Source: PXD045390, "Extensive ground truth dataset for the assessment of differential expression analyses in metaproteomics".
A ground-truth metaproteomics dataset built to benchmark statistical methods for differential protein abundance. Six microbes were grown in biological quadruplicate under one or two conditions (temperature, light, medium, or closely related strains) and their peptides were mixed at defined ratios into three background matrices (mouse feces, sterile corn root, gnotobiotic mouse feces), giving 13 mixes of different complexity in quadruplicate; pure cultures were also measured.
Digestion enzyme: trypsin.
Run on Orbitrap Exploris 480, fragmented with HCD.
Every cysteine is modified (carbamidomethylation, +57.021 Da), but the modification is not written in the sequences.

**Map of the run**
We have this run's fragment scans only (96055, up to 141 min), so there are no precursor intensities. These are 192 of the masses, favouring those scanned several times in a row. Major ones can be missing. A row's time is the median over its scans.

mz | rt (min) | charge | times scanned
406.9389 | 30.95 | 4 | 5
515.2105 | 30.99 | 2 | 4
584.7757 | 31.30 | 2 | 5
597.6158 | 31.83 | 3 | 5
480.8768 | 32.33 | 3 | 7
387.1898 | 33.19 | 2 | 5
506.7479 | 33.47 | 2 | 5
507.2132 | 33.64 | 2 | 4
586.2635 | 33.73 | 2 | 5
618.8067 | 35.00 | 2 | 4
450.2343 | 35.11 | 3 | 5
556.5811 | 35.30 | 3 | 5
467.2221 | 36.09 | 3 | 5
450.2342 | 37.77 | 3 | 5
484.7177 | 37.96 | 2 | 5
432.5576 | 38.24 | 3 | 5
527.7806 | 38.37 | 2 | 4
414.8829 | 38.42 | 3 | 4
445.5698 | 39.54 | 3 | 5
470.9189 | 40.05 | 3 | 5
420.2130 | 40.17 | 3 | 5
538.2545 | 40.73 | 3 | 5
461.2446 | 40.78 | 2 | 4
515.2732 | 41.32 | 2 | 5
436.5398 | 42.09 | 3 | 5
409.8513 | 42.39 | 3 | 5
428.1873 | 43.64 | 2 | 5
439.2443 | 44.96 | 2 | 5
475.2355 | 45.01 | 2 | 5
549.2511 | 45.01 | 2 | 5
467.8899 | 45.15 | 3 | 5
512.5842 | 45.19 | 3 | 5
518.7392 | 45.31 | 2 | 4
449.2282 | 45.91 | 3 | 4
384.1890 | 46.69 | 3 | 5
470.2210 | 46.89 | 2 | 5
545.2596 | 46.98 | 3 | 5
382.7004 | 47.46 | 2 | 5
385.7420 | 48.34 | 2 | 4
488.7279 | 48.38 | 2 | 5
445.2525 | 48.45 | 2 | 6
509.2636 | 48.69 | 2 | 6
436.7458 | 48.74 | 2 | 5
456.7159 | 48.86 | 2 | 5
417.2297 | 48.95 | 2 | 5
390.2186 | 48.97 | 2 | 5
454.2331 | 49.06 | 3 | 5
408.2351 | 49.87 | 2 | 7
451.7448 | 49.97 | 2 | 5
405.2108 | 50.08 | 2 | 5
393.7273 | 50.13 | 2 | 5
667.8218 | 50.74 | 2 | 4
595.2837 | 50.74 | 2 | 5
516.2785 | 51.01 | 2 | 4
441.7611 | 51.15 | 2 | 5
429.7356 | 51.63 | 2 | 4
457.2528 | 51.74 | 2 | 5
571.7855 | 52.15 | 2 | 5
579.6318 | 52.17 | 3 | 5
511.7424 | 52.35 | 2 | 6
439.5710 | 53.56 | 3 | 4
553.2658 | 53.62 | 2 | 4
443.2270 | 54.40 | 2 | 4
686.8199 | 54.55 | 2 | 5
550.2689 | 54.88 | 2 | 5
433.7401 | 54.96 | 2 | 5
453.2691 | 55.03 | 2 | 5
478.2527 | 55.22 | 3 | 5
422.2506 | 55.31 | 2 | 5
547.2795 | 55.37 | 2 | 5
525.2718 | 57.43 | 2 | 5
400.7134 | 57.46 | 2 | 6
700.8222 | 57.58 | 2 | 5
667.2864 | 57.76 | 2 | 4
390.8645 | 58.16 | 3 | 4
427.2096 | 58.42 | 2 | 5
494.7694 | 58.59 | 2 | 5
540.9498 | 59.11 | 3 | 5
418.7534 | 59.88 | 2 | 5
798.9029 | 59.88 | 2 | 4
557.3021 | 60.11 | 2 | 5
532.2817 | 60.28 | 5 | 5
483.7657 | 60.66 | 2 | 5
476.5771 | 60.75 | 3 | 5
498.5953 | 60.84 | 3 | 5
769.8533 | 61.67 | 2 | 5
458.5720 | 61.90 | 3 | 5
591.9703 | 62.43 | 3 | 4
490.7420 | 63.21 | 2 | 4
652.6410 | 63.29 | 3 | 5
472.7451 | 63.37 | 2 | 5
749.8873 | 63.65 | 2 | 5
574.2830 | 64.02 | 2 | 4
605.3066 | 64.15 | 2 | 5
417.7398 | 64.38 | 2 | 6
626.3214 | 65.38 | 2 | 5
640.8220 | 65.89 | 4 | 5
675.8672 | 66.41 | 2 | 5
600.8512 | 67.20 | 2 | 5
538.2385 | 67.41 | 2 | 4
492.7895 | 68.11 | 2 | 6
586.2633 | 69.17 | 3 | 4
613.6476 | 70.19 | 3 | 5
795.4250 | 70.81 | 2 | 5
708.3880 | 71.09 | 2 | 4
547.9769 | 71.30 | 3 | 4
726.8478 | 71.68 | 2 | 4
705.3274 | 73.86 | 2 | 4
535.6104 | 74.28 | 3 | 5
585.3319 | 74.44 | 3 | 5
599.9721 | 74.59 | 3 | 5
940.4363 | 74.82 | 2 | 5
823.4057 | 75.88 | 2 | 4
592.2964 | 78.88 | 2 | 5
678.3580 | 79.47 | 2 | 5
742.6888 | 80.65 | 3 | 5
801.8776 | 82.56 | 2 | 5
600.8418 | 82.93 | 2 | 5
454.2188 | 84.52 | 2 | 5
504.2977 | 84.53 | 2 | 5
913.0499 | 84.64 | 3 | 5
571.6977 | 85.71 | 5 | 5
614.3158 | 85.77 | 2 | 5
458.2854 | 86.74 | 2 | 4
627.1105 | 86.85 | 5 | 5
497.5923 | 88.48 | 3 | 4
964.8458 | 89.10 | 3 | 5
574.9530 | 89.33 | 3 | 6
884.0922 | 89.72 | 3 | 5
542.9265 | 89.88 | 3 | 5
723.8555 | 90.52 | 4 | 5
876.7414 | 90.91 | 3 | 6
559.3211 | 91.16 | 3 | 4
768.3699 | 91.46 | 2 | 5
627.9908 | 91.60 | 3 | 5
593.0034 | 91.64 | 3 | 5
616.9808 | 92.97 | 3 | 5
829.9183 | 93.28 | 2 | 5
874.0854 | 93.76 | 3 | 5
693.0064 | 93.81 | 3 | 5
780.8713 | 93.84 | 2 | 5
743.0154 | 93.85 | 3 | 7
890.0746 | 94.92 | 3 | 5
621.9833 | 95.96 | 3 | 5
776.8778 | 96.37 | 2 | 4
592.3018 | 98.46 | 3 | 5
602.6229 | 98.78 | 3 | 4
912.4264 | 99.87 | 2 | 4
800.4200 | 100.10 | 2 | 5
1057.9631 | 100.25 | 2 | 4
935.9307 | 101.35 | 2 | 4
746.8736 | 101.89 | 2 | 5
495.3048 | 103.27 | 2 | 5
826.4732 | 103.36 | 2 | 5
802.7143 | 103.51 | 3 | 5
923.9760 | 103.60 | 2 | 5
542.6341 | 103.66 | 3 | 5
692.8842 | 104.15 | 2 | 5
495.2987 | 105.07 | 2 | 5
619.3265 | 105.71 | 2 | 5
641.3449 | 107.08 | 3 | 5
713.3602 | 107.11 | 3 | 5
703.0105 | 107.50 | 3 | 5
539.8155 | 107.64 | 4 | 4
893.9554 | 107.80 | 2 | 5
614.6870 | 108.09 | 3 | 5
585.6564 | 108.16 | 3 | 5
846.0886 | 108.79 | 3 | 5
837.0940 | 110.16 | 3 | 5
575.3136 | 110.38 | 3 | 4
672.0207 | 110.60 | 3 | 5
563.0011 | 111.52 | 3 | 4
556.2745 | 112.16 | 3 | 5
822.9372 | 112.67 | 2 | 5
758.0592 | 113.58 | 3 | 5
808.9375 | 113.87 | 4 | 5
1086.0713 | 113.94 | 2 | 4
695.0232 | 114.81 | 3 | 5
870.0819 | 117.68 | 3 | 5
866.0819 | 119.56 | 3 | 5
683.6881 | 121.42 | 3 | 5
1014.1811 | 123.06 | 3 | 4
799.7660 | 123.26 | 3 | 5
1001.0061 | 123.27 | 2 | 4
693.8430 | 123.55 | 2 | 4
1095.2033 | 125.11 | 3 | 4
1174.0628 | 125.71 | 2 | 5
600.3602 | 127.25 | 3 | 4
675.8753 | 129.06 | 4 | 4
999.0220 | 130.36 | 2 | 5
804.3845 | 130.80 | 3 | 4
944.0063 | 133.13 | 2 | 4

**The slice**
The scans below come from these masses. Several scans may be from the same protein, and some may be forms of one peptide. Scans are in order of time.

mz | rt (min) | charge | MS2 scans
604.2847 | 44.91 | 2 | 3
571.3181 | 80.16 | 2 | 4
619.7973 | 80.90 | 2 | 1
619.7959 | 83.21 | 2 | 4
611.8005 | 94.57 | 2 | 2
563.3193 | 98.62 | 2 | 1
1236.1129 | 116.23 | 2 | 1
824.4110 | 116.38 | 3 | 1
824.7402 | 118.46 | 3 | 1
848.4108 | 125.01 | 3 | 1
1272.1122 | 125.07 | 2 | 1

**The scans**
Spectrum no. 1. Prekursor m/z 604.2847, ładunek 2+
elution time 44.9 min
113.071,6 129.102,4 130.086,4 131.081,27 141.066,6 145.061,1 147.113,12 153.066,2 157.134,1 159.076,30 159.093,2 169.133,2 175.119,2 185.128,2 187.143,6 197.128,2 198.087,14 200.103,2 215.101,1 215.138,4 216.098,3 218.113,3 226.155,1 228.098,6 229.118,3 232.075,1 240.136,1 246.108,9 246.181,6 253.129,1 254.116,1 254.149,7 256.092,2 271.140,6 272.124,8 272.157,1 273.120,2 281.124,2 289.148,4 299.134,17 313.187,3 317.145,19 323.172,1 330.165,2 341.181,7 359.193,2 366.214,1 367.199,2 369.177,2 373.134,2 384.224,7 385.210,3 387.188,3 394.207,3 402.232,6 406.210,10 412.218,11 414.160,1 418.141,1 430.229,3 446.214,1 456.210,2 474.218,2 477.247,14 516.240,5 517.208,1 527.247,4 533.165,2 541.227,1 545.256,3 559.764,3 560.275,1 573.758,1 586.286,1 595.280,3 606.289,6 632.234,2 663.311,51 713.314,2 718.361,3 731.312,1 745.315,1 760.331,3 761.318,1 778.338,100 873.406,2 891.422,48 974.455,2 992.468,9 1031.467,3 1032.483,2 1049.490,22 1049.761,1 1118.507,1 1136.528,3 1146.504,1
Sequences that fit:
* ASGTLDGEACVK (firm, 99%)
From: Substrate-binding component of ABC transporter (pRL120556, Q1M3Q9, Rhizobium johnstonii)
Marked peaks: y1-H2O = 129.102, y1-NH3 = 130.086, a2 = 131.081, b2-H2O = 141.066, int. SG = 145.061, y1 = 147.113, b2 = 159.076, int. TL-CO = 187.143, int. TL-H2O = 197.128, b3-H2O = 198.087, int. TL = 215.138, b3 = 216.098, int. SGT-H2O = 228.098, int. LD = 229.118, int. AC = 232.075, int. SGT = 246.108, y2 = 246.181, a4 = 289.148, b4-H2O = 299.134, b4 = 317.145, int. TLD = 330.165, int. SGTL = 359.193, int. DGEA = 373.134, int. GTLD = 387.188, a5 = 402.232, y3 = 406.210, b5-H2O = 412.218, int. GEAC = 418.141, b5 = 430.229, y8++ = 446.214, y4 = 477.247, y10-H2O++ = 516.240, b6-H2O = 527.247, b6 = 545.256, y11-H2O++ = 559.764, precursor-H2O++ = 595.280, y5 = 606.289, y6 = 663.311, b8-H2O = 713.314, b8 = 731.312, y7-H2O = 760.331, y7-NH3 = 761.318, y7 = 778.338, y8-H2O = 873.406, y8 = 891.422, y9-H2O = 974.455, y9 = 992.468, y10 = 1049.490, y11-H2O = 1118.507, y11 = 1136.528

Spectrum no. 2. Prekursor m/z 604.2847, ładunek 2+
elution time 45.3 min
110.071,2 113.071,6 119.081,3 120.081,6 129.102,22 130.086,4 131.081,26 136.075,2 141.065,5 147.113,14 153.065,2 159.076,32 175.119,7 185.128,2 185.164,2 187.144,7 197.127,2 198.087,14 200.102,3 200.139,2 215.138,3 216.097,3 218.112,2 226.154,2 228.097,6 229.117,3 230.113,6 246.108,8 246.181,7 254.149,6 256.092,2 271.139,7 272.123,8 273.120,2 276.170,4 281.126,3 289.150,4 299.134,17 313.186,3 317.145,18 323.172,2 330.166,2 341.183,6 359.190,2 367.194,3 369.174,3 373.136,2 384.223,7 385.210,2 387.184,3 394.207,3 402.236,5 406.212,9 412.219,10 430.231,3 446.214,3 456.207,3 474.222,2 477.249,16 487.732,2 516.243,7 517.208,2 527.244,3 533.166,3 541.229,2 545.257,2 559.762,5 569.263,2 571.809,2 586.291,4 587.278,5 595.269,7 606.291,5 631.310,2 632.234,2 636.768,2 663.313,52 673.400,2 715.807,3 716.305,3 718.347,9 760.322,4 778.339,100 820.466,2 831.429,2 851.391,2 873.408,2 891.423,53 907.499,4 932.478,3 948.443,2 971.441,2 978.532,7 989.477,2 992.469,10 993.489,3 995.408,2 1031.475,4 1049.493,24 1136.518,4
Same precursor as scan 1 and at about the same time. The peaks in common include that scan's y5, y6, y7, y8, y8++, y9, y10 and y11.
Sequences that fit:
* ASGTLDGEACVK (firm, 99%)
From: Substrate-binding component of ABC transporter (pRL120556, Q1M3Q9, Rhizobium johnstonii)
Marked peaks: y1-H2O = 129.102, y1-NH3 = 130.086, a2 = 131.081, b2-H2O = 141.065, y1 = 147.113, b2 = 159.076, int. TL-CO = 187.144, int. TL-H2O = 197.127, b3-H2O = 198.087, int. TL = 215.138, b3 = 216.097, int. SGT-H2O = 228.097, int. LD = 229.117, int. SGT = 246.108, y2 = 246.181, a4 = 289.150, b4-H2O = 299.134, b4 = 317.145, int. TLD = 330.166, int. SGTL = 359.190, int. DGEA = 373.136, int. GTLD = 387.184, a5 = 402.236, y3 = 406.212, b5-H2O = 412.219, b5 = 430.231, y8++ = 446.214, y4 = 477.249, y9-H2O++ = 487.732, y10-H2O++ = 516.243, b6-H2O = 527.244, b6 = 545.257, y11-H2O++ = 559.762, y5 = 606.291, y6 = 663.313, y7-H2O = 760.322, y7 = 778.339, y8-H2O = 873.408, y8 = 891.423, y9 = 992.469, y10-H2O = 1031.475, y10 = 1049.493, y11 = 1136.518

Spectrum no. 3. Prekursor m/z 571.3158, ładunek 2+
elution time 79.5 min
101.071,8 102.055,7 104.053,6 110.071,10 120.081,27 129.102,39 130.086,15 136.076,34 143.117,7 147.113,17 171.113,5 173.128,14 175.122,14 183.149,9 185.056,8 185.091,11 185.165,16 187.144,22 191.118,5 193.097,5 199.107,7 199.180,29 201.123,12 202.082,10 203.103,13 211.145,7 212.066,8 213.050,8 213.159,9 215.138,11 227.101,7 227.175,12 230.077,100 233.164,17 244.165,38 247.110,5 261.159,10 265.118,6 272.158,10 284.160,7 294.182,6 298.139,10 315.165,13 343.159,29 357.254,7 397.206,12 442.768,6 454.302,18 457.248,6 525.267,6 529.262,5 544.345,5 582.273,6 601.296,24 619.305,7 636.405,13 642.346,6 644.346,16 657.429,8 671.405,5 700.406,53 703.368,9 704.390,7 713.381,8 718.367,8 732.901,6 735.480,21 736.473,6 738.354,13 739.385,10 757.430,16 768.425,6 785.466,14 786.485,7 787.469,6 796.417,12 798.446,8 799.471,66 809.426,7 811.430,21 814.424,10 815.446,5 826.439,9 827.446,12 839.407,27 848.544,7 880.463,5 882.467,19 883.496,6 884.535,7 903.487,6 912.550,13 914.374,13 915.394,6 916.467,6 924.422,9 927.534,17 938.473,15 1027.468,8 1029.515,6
Sequences that fit:
* DNIVVM(+15.99)PLPK (firm, 99%)
From: Substrate-binding component of ABC transporter (pRL120556, Q1M3Q9, Rhizobium johnstonii)
Marked peaks: immonium M = 104.053, y1-H2O = 129.102, y1-NH3 = 130.086, y1 = 147.113, a2 = 202.082, b2-H2O = 212.066, b2-NH3 = 213.050, b2 = 230.077, y2 = 244.165, a3 = 315.165, b3 = 343.159, y4 = 454.302, int. VM(+15.99)PL = 457.248, y6-CH4SO = 636.405, y6 = 700.406, y7-CH4SO = 735.480, y7 = 799.471, b8-H2O = 880.463, y8 = 912.550
Apparently also in the isolation window: LKDGDIATLNTVNIPK/3 at m/z 571.33, with b5 = 529.262, b6 = 642.346, y6 = 671.405, b7 = 713.381, b8 = 814.424

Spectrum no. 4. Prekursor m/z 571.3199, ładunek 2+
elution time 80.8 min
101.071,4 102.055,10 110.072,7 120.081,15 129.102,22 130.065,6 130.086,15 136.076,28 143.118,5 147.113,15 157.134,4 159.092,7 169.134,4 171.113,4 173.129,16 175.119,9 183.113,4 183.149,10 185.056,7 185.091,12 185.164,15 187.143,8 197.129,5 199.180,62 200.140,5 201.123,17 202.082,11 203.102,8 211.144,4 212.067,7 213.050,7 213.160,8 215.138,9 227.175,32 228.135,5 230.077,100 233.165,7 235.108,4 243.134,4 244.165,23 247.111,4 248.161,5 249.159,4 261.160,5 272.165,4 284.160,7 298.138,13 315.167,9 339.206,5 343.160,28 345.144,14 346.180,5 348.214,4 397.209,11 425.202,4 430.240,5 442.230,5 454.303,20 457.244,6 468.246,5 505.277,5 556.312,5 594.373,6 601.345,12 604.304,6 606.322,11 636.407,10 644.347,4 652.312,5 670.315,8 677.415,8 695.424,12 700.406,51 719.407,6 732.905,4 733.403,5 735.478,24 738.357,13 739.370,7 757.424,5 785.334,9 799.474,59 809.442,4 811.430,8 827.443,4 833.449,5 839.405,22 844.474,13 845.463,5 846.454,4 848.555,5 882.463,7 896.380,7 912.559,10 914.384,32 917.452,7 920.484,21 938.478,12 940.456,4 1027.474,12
The same precursor as scan 3. Shared peaks include that scan's b2, b3, y1, y2, y4, y6, y7 and y8.
Sequences that fit:
* DNIVVM(+15.99)PLPK (firm, 99%)
From: Substrate-binding component of ABC transporter (pRL120556, Q1M3Q9, Rhizobium johnstonii)
Marked peaks: y1-H2O = 129.102, y1-NH3 = 130.086, y1 = 147.113, a2 = 202.082, b2-H2O = 212.067, b2-NH3 = 213.050, b2 = 230.077, y2 = 244.165, a3 = 315.167, b3 = 343.160, int. VVM(+15.99) = 346.180, b4-NH3 = 425.202, b4 = 442.230, y4 = 454.303, y6-CH4SO = 636.407, y6 = 700.406, y7-CH4SO = 735.478, y7 = 799.474, y8-CH4SO = 848.555, y8 = 912.559
Apparently also in the isolation window: IRVPQTVSNLTFGGPK/3 at m/z 571.99, with y5 = 505.277, b5 = 594.373, y6 = 606.322, b6 = 695.424, y7 = 719.407, y8 = 833.449, y9 = 920.484

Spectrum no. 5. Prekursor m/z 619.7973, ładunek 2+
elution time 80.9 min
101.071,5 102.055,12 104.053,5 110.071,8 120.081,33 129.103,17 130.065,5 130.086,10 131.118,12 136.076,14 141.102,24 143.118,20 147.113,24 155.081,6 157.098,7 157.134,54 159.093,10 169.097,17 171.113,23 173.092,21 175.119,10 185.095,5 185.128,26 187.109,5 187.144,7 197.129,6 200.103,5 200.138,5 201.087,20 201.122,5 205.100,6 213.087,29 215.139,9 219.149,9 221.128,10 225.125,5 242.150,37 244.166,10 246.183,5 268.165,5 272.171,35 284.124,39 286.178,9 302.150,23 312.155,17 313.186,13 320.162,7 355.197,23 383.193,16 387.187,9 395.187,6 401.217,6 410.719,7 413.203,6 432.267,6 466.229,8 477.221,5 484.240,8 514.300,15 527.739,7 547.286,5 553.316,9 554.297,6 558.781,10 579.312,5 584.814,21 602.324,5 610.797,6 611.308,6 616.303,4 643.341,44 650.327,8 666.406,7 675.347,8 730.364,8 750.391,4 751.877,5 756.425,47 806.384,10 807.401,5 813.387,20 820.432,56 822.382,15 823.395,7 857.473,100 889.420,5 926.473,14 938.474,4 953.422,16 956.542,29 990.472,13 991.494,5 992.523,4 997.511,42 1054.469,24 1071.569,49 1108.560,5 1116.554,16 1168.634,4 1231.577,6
Sequences that fit:
* ALTMM(+15.99)QDWVK (fair, 80%)
* ALTM(+15.99)MQDWVK (speculative, 15%)
The peaks do not settle the modification site.
From: Substrate-binding component of ABC transporter (pRL120556, Q1M3Q9, Rhizobium johnstonii)
Marked peaks for the leading candidate: immonium Q = 101.071, immonium M = 104.053, y1-H2O = 129.103, y1-NH3 = 130.086, y1 = 147.113, a2 = 157.134, immonium W = 159.093, b2 = 185.128, y2 = 246.183, b3-H2O = 268.165, b3 = 286.178, y8++ = 527.739, y4 = 547.286, precursor-H2O++ = 610.797, y5 = 675.347, y6 = 822.382, y7-CH4SO = 889.420, y7 = 953.422, y8-CH4SO = 990.472, y8 = 1054.469
Apparently also in the isolation window: APDVTIEIEPR/2 at m/z 620.33, with b2 = 169.097, y1 = 175.119, y2 = 272.171, b3 = 284.124, b4 = 383.193, y3 = 401.217, b5 = 484.240, y4 = 514.300, y5 = 643.341, y6 = 756.425, y7 = 857.473, y8 = 956.542, y9 = 1071.569

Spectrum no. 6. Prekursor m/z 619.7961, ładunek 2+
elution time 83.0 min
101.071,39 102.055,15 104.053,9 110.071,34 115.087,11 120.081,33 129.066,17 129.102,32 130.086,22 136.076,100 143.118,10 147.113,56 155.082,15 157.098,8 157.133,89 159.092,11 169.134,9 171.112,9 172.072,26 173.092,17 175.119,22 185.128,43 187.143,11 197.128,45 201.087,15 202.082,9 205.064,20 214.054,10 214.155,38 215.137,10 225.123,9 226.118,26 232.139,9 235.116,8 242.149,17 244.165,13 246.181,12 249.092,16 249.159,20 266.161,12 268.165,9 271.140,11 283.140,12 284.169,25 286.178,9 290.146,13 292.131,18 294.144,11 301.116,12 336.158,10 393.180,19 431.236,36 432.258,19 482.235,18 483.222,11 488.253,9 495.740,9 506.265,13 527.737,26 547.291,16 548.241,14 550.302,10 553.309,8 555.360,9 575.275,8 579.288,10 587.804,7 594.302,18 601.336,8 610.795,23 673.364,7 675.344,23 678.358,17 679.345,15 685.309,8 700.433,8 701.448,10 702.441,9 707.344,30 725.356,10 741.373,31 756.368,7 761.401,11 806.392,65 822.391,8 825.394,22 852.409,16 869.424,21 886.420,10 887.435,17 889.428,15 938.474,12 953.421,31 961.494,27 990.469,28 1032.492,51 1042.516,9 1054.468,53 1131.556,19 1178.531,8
Sequences that fit:
* ALTM(+15.99)MQDWVK (good, 90%)
* ALTMM(+15.99)QDWVK (speculative, 5%)
The peaks do not settle the modification site.
From: Substrate-binding component of ABC transporter (pRL120556, Q1M3Q9, Rhizobium johnstonii)
Marked peaks for the leading candidate: immonium Q = 101.071, immonium M = 104.053, y1-H2O = 129.102, y1-NH3 = 130.086, y1 = 147.113, a2 = 157.133, immonium W = 159.092, b2 = 185.128, y2 = 246.181, b3-H2O = 268.165, b3 = 286.178, y3 = 432.258, y8-CH4SO++ = 495.740, y8++ = 527.737, y4 = 547.291, y9-H2O++ = 575.275, precursor-H2O++ = 610.795, y5 = 675.344, y6 = 806.392, y7-CH4SO = 889.428, y7 = 953.421, y8-CH4SO = 990.469, y8 = 1054.468

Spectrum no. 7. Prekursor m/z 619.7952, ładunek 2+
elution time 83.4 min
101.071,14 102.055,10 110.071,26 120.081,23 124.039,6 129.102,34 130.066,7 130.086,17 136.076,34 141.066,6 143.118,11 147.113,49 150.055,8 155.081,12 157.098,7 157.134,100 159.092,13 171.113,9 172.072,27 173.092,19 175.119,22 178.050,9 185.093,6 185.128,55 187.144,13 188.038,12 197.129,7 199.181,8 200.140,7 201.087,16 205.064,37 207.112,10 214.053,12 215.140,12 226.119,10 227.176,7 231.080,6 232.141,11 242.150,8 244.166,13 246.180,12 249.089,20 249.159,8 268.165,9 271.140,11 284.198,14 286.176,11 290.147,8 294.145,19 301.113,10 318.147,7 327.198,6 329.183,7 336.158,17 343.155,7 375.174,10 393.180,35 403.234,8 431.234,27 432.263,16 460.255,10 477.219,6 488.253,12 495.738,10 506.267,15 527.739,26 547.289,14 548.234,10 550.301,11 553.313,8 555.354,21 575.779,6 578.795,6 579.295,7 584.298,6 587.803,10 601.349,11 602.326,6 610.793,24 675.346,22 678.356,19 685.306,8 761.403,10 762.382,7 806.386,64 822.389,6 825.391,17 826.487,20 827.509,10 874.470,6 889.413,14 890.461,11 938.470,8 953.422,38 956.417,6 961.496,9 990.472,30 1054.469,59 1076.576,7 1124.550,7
The same precursor as scan 6 and at about the same time. Recurring here: scan 6's y2, y3, y4, y5, y6, y7, y8 and y8++.
Sequences that fit:
* ALTM(+15.99)MQDWVK (good, 85%)
* ALTMM(+15.99)QDWVK (speculative, 5%)
The peaks do not settle the modification site.
From: Substrate-binding component of ABC transporter (pRL120556, Q1M3Q9, Rhizobium johnstonii)
Marked peaks for the leading candidate: immonium Q = 101.071, y1-H2O = 129.102, y1-NH3 = 130.086, y1 = 147.113, a2 = 157.134, immonium W = 159.092, b2 = 185.128, y2 = 246.180, b3-H2O = 268.165, b3 = 286.176, y3 = 432.263, y7++ = 477.219, y8-CH4SO++ = 495.738, y8++ = 527.739, y4 = 547.289, precursor-CH4SO++ = 587.803, precursor-H2O++ = 610.793, y5 = 675.346, y6 = 806.386, y7 = 953.422, y8-CH4SO = 990.472, y8 = 1054.469

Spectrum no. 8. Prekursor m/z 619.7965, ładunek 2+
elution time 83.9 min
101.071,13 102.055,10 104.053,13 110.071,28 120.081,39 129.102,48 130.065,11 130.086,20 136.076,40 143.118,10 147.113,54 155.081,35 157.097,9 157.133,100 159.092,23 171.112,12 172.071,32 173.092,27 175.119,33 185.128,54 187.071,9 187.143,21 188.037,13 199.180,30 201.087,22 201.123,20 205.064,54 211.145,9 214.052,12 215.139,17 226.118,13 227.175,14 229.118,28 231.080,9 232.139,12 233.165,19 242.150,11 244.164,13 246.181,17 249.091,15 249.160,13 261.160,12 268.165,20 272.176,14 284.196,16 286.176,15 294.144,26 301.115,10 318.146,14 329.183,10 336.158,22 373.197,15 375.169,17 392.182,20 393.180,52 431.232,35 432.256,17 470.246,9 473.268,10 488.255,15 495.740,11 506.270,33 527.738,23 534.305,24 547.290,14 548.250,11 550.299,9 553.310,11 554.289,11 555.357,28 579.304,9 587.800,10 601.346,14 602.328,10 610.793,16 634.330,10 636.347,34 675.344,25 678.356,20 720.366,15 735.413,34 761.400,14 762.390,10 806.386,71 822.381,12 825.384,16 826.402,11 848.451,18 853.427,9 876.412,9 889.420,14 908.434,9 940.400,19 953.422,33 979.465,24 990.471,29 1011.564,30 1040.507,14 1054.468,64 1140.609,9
Same precursor as scan 6. The peaks in common include that scan's y2, y3, y4, y5, y6, y7, y8 and y8++.
Sequences that fit:
* ALTM(+15.99)MQDWVK (fair, 80%)
* ALTMM(+15.99)QDWVK (speculative, 20%)
The peaks do not settle the modification site.
From: Substrate-binding component of ABC transporter (pRL120556, Q1M3Q9, Rhizobium johnstonii)
Marked peaks for the leading candidate: immonium Q = 101.071, immonium M = 104.053, y1-H2O = 129.102, y1-NH3 = 130.086, y1 = 147.113, a2 = 157.133, immonium W = 159.092, b2 = 185.128, y2 = 246.181, b3-H2O = 268.165, b3 = 286.176, y3 = 432.256, y8-CH4SO++ = 495.740, y8++ = 527.738, y4 = 547.290, precursor-CH4SO++ = 587.800, precursor-H2O++ = 610.793, y5 = 675.344, y6 = 806.386, y7-CH4SO = 889.420, y7 = 953.422, y8-CH4SO = 990.471, y8 = 1054.468

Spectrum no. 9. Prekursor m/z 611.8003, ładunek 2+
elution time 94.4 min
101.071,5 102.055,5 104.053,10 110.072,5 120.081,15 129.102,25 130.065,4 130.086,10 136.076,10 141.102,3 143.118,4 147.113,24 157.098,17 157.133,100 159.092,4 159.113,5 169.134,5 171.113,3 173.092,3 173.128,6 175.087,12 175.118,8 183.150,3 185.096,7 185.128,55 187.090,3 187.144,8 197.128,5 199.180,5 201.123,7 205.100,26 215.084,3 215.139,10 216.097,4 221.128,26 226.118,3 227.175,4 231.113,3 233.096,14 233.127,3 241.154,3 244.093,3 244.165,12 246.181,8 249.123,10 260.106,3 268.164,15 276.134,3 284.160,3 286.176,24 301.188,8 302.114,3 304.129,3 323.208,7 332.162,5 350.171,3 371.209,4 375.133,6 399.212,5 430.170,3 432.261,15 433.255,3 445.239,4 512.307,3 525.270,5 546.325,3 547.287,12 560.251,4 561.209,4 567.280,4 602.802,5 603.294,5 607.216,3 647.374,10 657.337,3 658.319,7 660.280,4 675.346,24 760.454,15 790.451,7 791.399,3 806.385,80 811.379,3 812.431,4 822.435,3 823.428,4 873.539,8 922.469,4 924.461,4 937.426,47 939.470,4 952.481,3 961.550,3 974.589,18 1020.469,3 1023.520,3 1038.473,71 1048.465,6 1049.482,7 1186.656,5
Against scan 7, the neutral mass is about 15.99 Da lighter. Shared peaks include that scan's b2, b3, y1, y2, y3, y4, y5 and y6. Moved by the same mass: scan 7's y7 to 937.426, y8 to 1038.473.
Sequences that fit:
* ALTMMQDWVK (firm, 99%)
From: Substrate-binding component of ABC transporter (pRL120556, Q1M3Q9, Rhizobium johnstonii)
Marked peaks: immonium Q = 101.071, immonium M = 104.053, y1-H2O = 129.102, y1-NH3 = 130.086, y1 = 147.113, a2 = 157.133, immonium W = 159.092, b2 = 185.128, int. LT-CO = 187.144, int. LT-H2O = 197.128, int. TM-CO = 205.100, int. TM-H2O = 215.084, int. LT = 215.139, int. QD-CO = 216.097, int. TM = 233.096, int. QD = 244.093, y2 = 246.181, int. MQ = 260.106, b3-H2O = 268.164, b3 = 286.176, int. DW = 302.114, int. MQD = 375.133, int. QDW = 430.170, y3 = 432.261, y4 = 547.287, int. MQDW = 561.209, y9-H2O++ = 567.280, y5-H2O = 657.337, y5-NH3 = 658.319, y5 = 675.346, y6 = 806.385, y7 = 937.426, y8-H2O = 1020.469, y8 = 1038.473
Apparently also in the isolation window: TFTLITNTLAK/2 at m/z 611.86, with b2 = 249.123, b3 = 350.171, y5 = 546.325, y6 = 647.374, y7 = 760.454, y8 = 873.539, y9 = 974.589

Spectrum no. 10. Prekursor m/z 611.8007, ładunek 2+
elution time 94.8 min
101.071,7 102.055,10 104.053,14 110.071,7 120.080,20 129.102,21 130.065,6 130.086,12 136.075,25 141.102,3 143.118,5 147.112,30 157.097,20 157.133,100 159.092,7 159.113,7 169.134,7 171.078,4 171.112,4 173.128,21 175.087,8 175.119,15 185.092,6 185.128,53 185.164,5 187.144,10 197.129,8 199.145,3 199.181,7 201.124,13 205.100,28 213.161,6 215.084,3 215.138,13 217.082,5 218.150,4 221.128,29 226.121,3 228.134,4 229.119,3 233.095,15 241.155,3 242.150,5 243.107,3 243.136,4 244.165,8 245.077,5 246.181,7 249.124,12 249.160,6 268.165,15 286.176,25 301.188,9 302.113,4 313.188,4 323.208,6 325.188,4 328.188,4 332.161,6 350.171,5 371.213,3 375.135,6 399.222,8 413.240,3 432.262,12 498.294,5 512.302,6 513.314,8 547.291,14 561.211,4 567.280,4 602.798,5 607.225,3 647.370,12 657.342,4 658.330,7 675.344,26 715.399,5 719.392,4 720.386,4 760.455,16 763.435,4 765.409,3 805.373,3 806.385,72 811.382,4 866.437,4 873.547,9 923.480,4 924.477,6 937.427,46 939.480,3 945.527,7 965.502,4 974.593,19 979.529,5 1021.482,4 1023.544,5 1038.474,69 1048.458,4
The same precursor as scan 9 and at about the same time. The peaks in common include scan 9's y1, y2, y3, y4, y5, y6, y7 and y8.
Sequences that fit:
* ALTMMQDWVK (firm, 99%)
From: Substrate-binding component of ABC transporter (pRL120556, Q1M3Q9, Rhizobium johnstonii)
Marked peaks: immonium Q = 101.071, immonium M = 104.053, y1-H2O = 129.102, y1-NH3 = 130.086, y1 = 147.112, a2 = 157.133, immonium W = 159.092, b2 = 185.128, int. LT-CO = 187.144, int. LT-H2O = 197.129, int. TM-CO = 205.100, int. TM-H2O = 215.084, int. LT = 215.138, int. TM = 233.095, y2 = 246.181, b3-H2O = 268.165, b3 = 286.176, int. DW = 302.113, int. MQD = 375.135, y3 = 432.262, y4 = 547.291, int. MQDW = 561.211, y9-H2O++ = 567.280, precursor-H2O++ = 602.798, y5 = 675.344, y6 = 806.385, y7 = 937.427, y8 = 1038.474

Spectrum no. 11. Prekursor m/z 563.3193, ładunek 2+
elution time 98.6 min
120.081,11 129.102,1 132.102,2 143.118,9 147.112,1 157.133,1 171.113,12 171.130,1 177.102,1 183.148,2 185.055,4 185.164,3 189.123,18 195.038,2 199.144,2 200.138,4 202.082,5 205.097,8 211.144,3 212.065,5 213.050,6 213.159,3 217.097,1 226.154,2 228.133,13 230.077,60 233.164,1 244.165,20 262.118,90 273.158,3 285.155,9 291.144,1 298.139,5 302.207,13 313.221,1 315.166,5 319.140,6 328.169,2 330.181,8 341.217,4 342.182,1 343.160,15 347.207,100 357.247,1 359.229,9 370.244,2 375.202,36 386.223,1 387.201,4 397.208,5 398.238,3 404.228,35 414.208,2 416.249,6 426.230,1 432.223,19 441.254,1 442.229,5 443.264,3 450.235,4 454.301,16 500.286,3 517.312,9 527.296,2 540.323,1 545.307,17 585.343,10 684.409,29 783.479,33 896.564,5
Against scan 3, the neutral mass is about 15.99 Da lighter. The peaks in common include scan 3's b2, b3, y1, y2 and y4. Moved by the same mass: that scan's y6 to 684.409, y7 to 783.479, y8 to 896.564.
Sequences that fit:
* DNIVVMPLPK (firm, 99%)
From: Substrate-binding component of ABC transporter (pRL120556, Q1M3Q9, Rhizobium johnstonii)
Marked peaks: y1-H2O = 129.102, y1 = 147.112, a2 = 202.082, b2-H2O = 212.065, b2-NH3 = 213.050, y2-H2O = 226.154, b2 = 230.077, y2 = 244.165, a3 = 315.166, int. VMP = 328.169, int. MPL = 342.182, b3 = 343.160, y3 = 357.247, int. VMPL = 441.254, b4 = 442.229, y4 = 454.301, y5 = 585.343, y6 = 684.409, y7 = 783.479, y8 = 896.564

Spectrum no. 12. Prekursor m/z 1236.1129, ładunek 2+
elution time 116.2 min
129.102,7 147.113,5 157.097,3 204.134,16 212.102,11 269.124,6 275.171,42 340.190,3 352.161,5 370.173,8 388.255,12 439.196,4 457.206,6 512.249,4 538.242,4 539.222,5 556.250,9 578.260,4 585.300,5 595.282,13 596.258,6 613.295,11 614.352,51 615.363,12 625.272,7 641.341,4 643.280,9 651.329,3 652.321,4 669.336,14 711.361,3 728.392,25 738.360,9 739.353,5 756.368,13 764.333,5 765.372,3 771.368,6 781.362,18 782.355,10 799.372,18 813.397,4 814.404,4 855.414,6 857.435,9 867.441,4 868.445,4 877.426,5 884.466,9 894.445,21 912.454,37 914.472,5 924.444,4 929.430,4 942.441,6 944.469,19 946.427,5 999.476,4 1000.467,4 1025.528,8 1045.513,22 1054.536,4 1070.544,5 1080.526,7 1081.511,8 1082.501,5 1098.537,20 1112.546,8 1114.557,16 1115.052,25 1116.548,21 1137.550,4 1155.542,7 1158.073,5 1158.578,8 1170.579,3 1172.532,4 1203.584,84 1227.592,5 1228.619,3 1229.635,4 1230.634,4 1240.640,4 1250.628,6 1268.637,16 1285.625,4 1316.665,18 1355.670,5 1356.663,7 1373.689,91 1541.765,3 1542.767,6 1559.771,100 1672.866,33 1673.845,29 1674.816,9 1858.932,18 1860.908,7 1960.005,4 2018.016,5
Sequences that fit:
* GVSPNGTWIWGISATSENPEIAGK (firm, 99%)
From: Substrate-binding component of ABC transporter (pRL120556, Q1M3Q9, Rhizobium johnstonii)
Marked peaks: a2 = 129.102, y1 = 147.113, b2 = 157.097, y2 = 204.134, int. PN = 212.102, int. PNG = 269.124, y3 = 275.171, int. PNGT = 370.173, y4 = 388.255, b6 = 512.249, int. PNGTW = 556.250, a7 = 585.300, b7-H2O = 595.282, b7 = 613.295, y6 = 614.352, int. PNGTWI = 669.336, y7-NH3 = 711.361, y7 = 728.392, b8-H2O = 781.362, b8-NH3 = 782.355, b8 = 799.372, y8 = 857.435, a9 = 884.466, b9-H2O = 894.445, b9 = 912.454, y9 = 944.469, y10 = 1045.513, a10 = 1070.544, b10-H2O = 1080.526, b10-NH3 = 1081.511, b10 = 1098.537, y21++ = 1114.557, y21++ M+1 = 1115.052, y11 = 1116.548, b11-H2O = 1137.550, y22++ = 1158.073, y22++ M+1 = 1158.578, y12 = 1203.584, precursor-NH3++ = 1227.592, a12 = 1240.640, b12-H2O = 1250.628, b12 = 1268.637, y13 = 1316.665, b13 = 1355.670, y14-NH3 = 1356.663, y14 = 1373.689, y15-H2O = 1541.765, y15-H2O M+1 = 1542.767, y15 = 1559.771, y16 = 1672.866, y17 = 1858.932

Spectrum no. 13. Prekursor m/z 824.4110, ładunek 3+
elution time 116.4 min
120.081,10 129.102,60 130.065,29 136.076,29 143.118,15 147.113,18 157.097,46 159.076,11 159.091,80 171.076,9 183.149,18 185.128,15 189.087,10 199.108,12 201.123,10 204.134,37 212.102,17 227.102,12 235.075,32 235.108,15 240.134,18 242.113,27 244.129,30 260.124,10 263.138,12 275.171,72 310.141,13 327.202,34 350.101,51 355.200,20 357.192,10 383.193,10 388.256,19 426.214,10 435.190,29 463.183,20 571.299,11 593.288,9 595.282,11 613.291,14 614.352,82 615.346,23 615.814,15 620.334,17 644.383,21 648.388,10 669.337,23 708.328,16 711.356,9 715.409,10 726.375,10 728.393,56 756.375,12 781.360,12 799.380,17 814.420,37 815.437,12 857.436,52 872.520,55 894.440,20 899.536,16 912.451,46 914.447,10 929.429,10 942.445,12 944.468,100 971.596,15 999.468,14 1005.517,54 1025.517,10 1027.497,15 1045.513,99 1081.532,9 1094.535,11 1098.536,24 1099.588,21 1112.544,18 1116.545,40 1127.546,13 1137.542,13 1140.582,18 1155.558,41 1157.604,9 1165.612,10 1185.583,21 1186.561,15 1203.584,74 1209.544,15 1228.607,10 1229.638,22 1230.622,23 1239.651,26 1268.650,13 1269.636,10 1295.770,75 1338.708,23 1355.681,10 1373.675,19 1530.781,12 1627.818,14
Same neutral mass as scan 12, at another charge and at about the same time. Recurring here: scan 12's y4, y6, y7, y8, y9, y10, y11 and y12.
Sequences that fit:
* GVSPNGTWIWGISATSENPEIAGK (firm, 99%)
From: Substrate-binding component of ABC transporter (pRL120556, Q1M3Q9, Rhizobium johnstonii)
Marked peaks: a2 = 129.102, y1 = 147.113, b2 = 157.097, int. GT = 159.076, immonium W = 159.091, int. TS-H2O = 171.076, int. IA = 185.128, int. TS = 189.087, int. PE-CO = 199.108, int. IS = 201.123, y2 = 204.134, int. PN = 212.102, int. PE = 227.102, int. SAT-H2O = 242.113, b3 = 244.129, int. SAT = 260.124, y3 = 275.171, int. IWG = 357.192, y4 = 388.256, y12-H2O++ = 593.288, b7-H2O = 595.282, b7 = 613.291, y6 = 614.352, int. PNGTWI = 669.337, y7 = 728.393, b8-H2O = 781.360, b8 = 799.380, y8 = 857.436, b9-H2O = 894.440, b9 = 912.451, y9 = 944.468, y10-H2O = 1027.497, y10 = 1045.513, b10 = 1098.536, y11 = 1116.545, b11-H2O = 1137.542, b11 = 1155.558, y12-H2O = 1185.583, y12-NH3 = 1186.561, y12 = 1203.584, b12 = 1268.650, b13 = 1355.681

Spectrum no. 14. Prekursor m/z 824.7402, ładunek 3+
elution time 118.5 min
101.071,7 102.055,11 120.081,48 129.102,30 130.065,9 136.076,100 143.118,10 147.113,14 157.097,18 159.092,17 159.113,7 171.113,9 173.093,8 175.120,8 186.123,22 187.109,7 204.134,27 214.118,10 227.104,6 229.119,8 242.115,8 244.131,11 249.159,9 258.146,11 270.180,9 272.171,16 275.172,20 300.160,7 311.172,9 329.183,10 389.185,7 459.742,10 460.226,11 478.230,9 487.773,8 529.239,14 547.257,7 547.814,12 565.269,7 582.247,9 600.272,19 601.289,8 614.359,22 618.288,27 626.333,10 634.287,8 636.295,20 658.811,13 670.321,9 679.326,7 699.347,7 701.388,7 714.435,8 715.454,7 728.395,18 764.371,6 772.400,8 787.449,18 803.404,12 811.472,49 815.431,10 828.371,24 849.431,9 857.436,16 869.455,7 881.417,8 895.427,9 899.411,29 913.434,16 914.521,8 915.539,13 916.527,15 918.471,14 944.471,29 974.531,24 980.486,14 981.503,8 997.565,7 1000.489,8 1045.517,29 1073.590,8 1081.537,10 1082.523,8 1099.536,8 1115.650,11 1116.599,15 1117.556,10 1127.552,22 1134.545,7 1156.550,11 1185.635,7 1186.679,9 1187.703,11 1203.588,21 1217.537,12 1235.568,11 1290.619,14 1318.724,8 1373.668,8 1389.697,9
Against scan 12, the neutral mass is about 0.99 Da heavier. Shared peaks include that scan's y2, y3, y6, y7, y8, y9, y10 and y12. Shifted by that mass: that scan's b9 to 913.434, b10 to 1099.536.
Sequences that fit:
* GVSPN(+0.98)GTWIWGISATSENPEIAGK (good, 90%)
From: Substrate-binding component of ABC transporter (pRL120556, Q1M3Q9, Rhizobium johnstonii)
Marked peaks: immonium E = 102.055, a2 = 129.102, y1 = 147.113, b2 = 157.097, immonium W = 159.092, y2-H2O = 186.123, y2-NH3 = 187.109, y2 = 204.134, b3 = 244.131, y3-NH3 = 258.146, y3 = 275.172, int. GISA = 329.183, y6 = 614.359, int. PN(+0.98)GTWI = 670.321, y7 = 728.395, y8 = 857.436, b9-H2O = 895.427, b9 = 913.434, y9 = 944.471, y18++ = 980.486, y19-NH3++ = 1000.489, y10 = 1045.517, b10 = 1099.536, b11 = 1156.550, y12 = 1203.588

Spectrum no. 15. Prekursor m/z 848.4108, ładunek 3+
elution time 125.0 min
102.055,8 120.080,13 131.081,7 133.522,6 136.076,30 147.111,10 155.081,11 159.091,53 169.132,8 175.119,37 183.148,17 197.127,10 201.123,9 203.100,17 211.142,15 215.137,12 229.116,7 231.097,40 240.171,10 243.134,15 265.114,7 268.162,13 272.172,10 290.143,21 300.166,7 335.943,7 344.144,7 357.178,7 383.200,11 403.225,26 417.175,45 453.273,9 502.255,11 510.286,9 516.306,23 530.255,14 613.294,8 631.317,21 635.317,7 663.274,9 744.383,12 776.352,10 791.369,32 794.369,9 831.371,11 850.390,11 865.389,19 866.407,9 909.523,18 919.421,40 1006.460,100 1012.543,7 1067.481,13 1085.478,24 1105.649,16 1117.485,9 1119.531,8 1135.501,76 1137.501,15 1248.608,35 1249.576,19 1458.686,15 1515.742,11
Sequences that fit:
* TEWITYAYGPLLESAGCDLIDR (firm, 99%)
From: Substrate-binding component of ABC transporter (pRL120556, Q1M3Q9, Rhizobium johnstonii)
Marked peaks: immonium E = 102.055, immonium Y = 136.076, int. GP = 155.081, immonium W = 159.091, y1 = 175.119, int. PL-CO = 183.148, int. IT-H2O = 197.127, int. DL-CO = 201.123, a2 = 203.100, int. PL = 211.142, int. IT = 215.137, int. DL = 229.116, b2 = 231.097, int. LE = 243.134, y2 = 290.143, y3 = 403.225, b3 = 417.175, y4 = 516.306, b4 = 530.255, b5-H2O = 613.294, b5 = 631.317, b6-H2O = 776.352, y6 = 791.369, b6 = 794.369, y7-NH3 = 831.371, y16-H2O++ = 866.407, y8 = 919.421, y9 = 1006.460, b9-H2O = 1067.481, b9 = 1085.478, y10-H2O = 1117.485, y10 = 1135.501, y11 = 1248.608, y14 = 1515.742

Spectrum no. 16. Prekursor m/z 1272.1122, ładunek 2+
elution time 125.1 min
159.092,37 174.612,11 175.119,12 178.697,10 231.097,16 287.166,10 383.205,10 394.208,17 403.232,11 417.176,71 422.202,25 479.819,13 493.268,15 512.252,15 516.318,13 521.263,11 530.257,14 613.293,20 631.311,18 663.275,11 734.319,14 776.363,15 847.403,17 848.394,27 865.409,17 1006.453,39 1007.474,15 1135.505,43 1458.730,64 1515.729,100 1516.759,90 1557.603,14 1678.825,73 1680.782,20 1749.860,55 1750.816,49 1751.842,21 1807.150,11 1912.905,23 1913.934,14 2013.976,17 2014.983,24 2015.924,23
Same neutral mass as scan 15, at another charge and at about the same time. Recurring here: that scan's b4, b5, y1, y3, y4, y9, y10 and y14.
Sequences that fit:
* TEWITYAYGPLLESAGCDLIDR (firm, 99%)
From: Substrate-binding component of ABC transporter (pRL120556, Q1M3Q9, Rhizobium johnstonii)
Marked peaks: immonium W = 159.092, y1 = 175.119, b2 = 231.097, y3 = 403.232, b3 = 417.176, b4-H2O = 512.252, y4 = 516.318, b4 = 530.257, b5-H2O = 613.293, b5 = 631.311, b6-H2O = 776.363, b7-H2O = 847.403, y7 = 848.394, b7 = 865.409, y9 = 1006.453, y18++ = 1007.474, y10 = 1135.505, y13 = 1458.730, y14 = 1515.729, y15 = 1678.825, y16 = 1749.860, b17 = 1912.905, y18 = 2013.976, y18 M+1 = 2014.983

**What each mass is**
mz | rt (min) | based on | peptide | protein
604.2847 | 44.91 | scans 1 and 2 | ASGTLDGEACVK | Substrate-binding component of ABC transporter (Q1M3Q9)
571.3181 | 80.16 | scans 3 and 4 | DNIVVM(+15.99)PLPK | Substrate-binding component of ABC transporter (Q1M3Q9)
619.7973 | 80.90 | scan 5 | ALTMM(+15.99)QDWVK (site uncertain) | Substrate-binding component of ABC transporter (Q1M3Q9)
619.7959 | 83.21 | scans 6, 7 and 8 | ALTM(+15.99)MQDWVK (site uncertain) | Substrate-binding component of ABC transporter (Q1M3Q9)
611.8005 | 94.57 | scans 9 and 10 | ALTMMQDWVK | Substrate-binding component of ABC transporter (Q1M3Q9)
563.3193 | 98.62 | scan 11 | DNIVVMPLPK | Substrate-binding component of ABC transporter (Q1M3Q9)
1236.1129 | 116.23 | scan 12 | GVSPNGTWIWGISATSENPEIAGK | Substrate-binding component of ABC transporter (Q1M3Q9)
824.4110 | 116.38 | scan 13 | GVSPNGTWIWGISATSENPEIAGK | Substrate-binding component of ABC transporter (Q1M3Q9)
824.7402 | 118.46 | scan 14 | GVSPN(+0.98)GTWIWGISATSENPEIAGK | Substrate-binding component of ABC transporter (Q1M3Q9)
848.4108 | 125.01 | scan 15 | TEWITYAYGPLLESAGCDLIDR | Substrate-binding component of ABC transporter (Q1M3Q9)
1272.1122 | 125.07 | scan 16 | TEWITYAYGPLLESAGCDLIDR | Substrate-binding component of ABC transporter (Q1M3Q9)

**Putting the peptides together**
- Scans 1, 2, 3, 4, 5, 6, 7, 8, 9, 10, 11, 12, 13, 14, 15 and 16: 5 peptides of Substrate-binding component of ABC transporter (pRL120556, Q1M3Q9, Rhizobium johnstonii). These scans cover residues 198-219, 224-245, 285-294 and 299-322 of its 430 residues.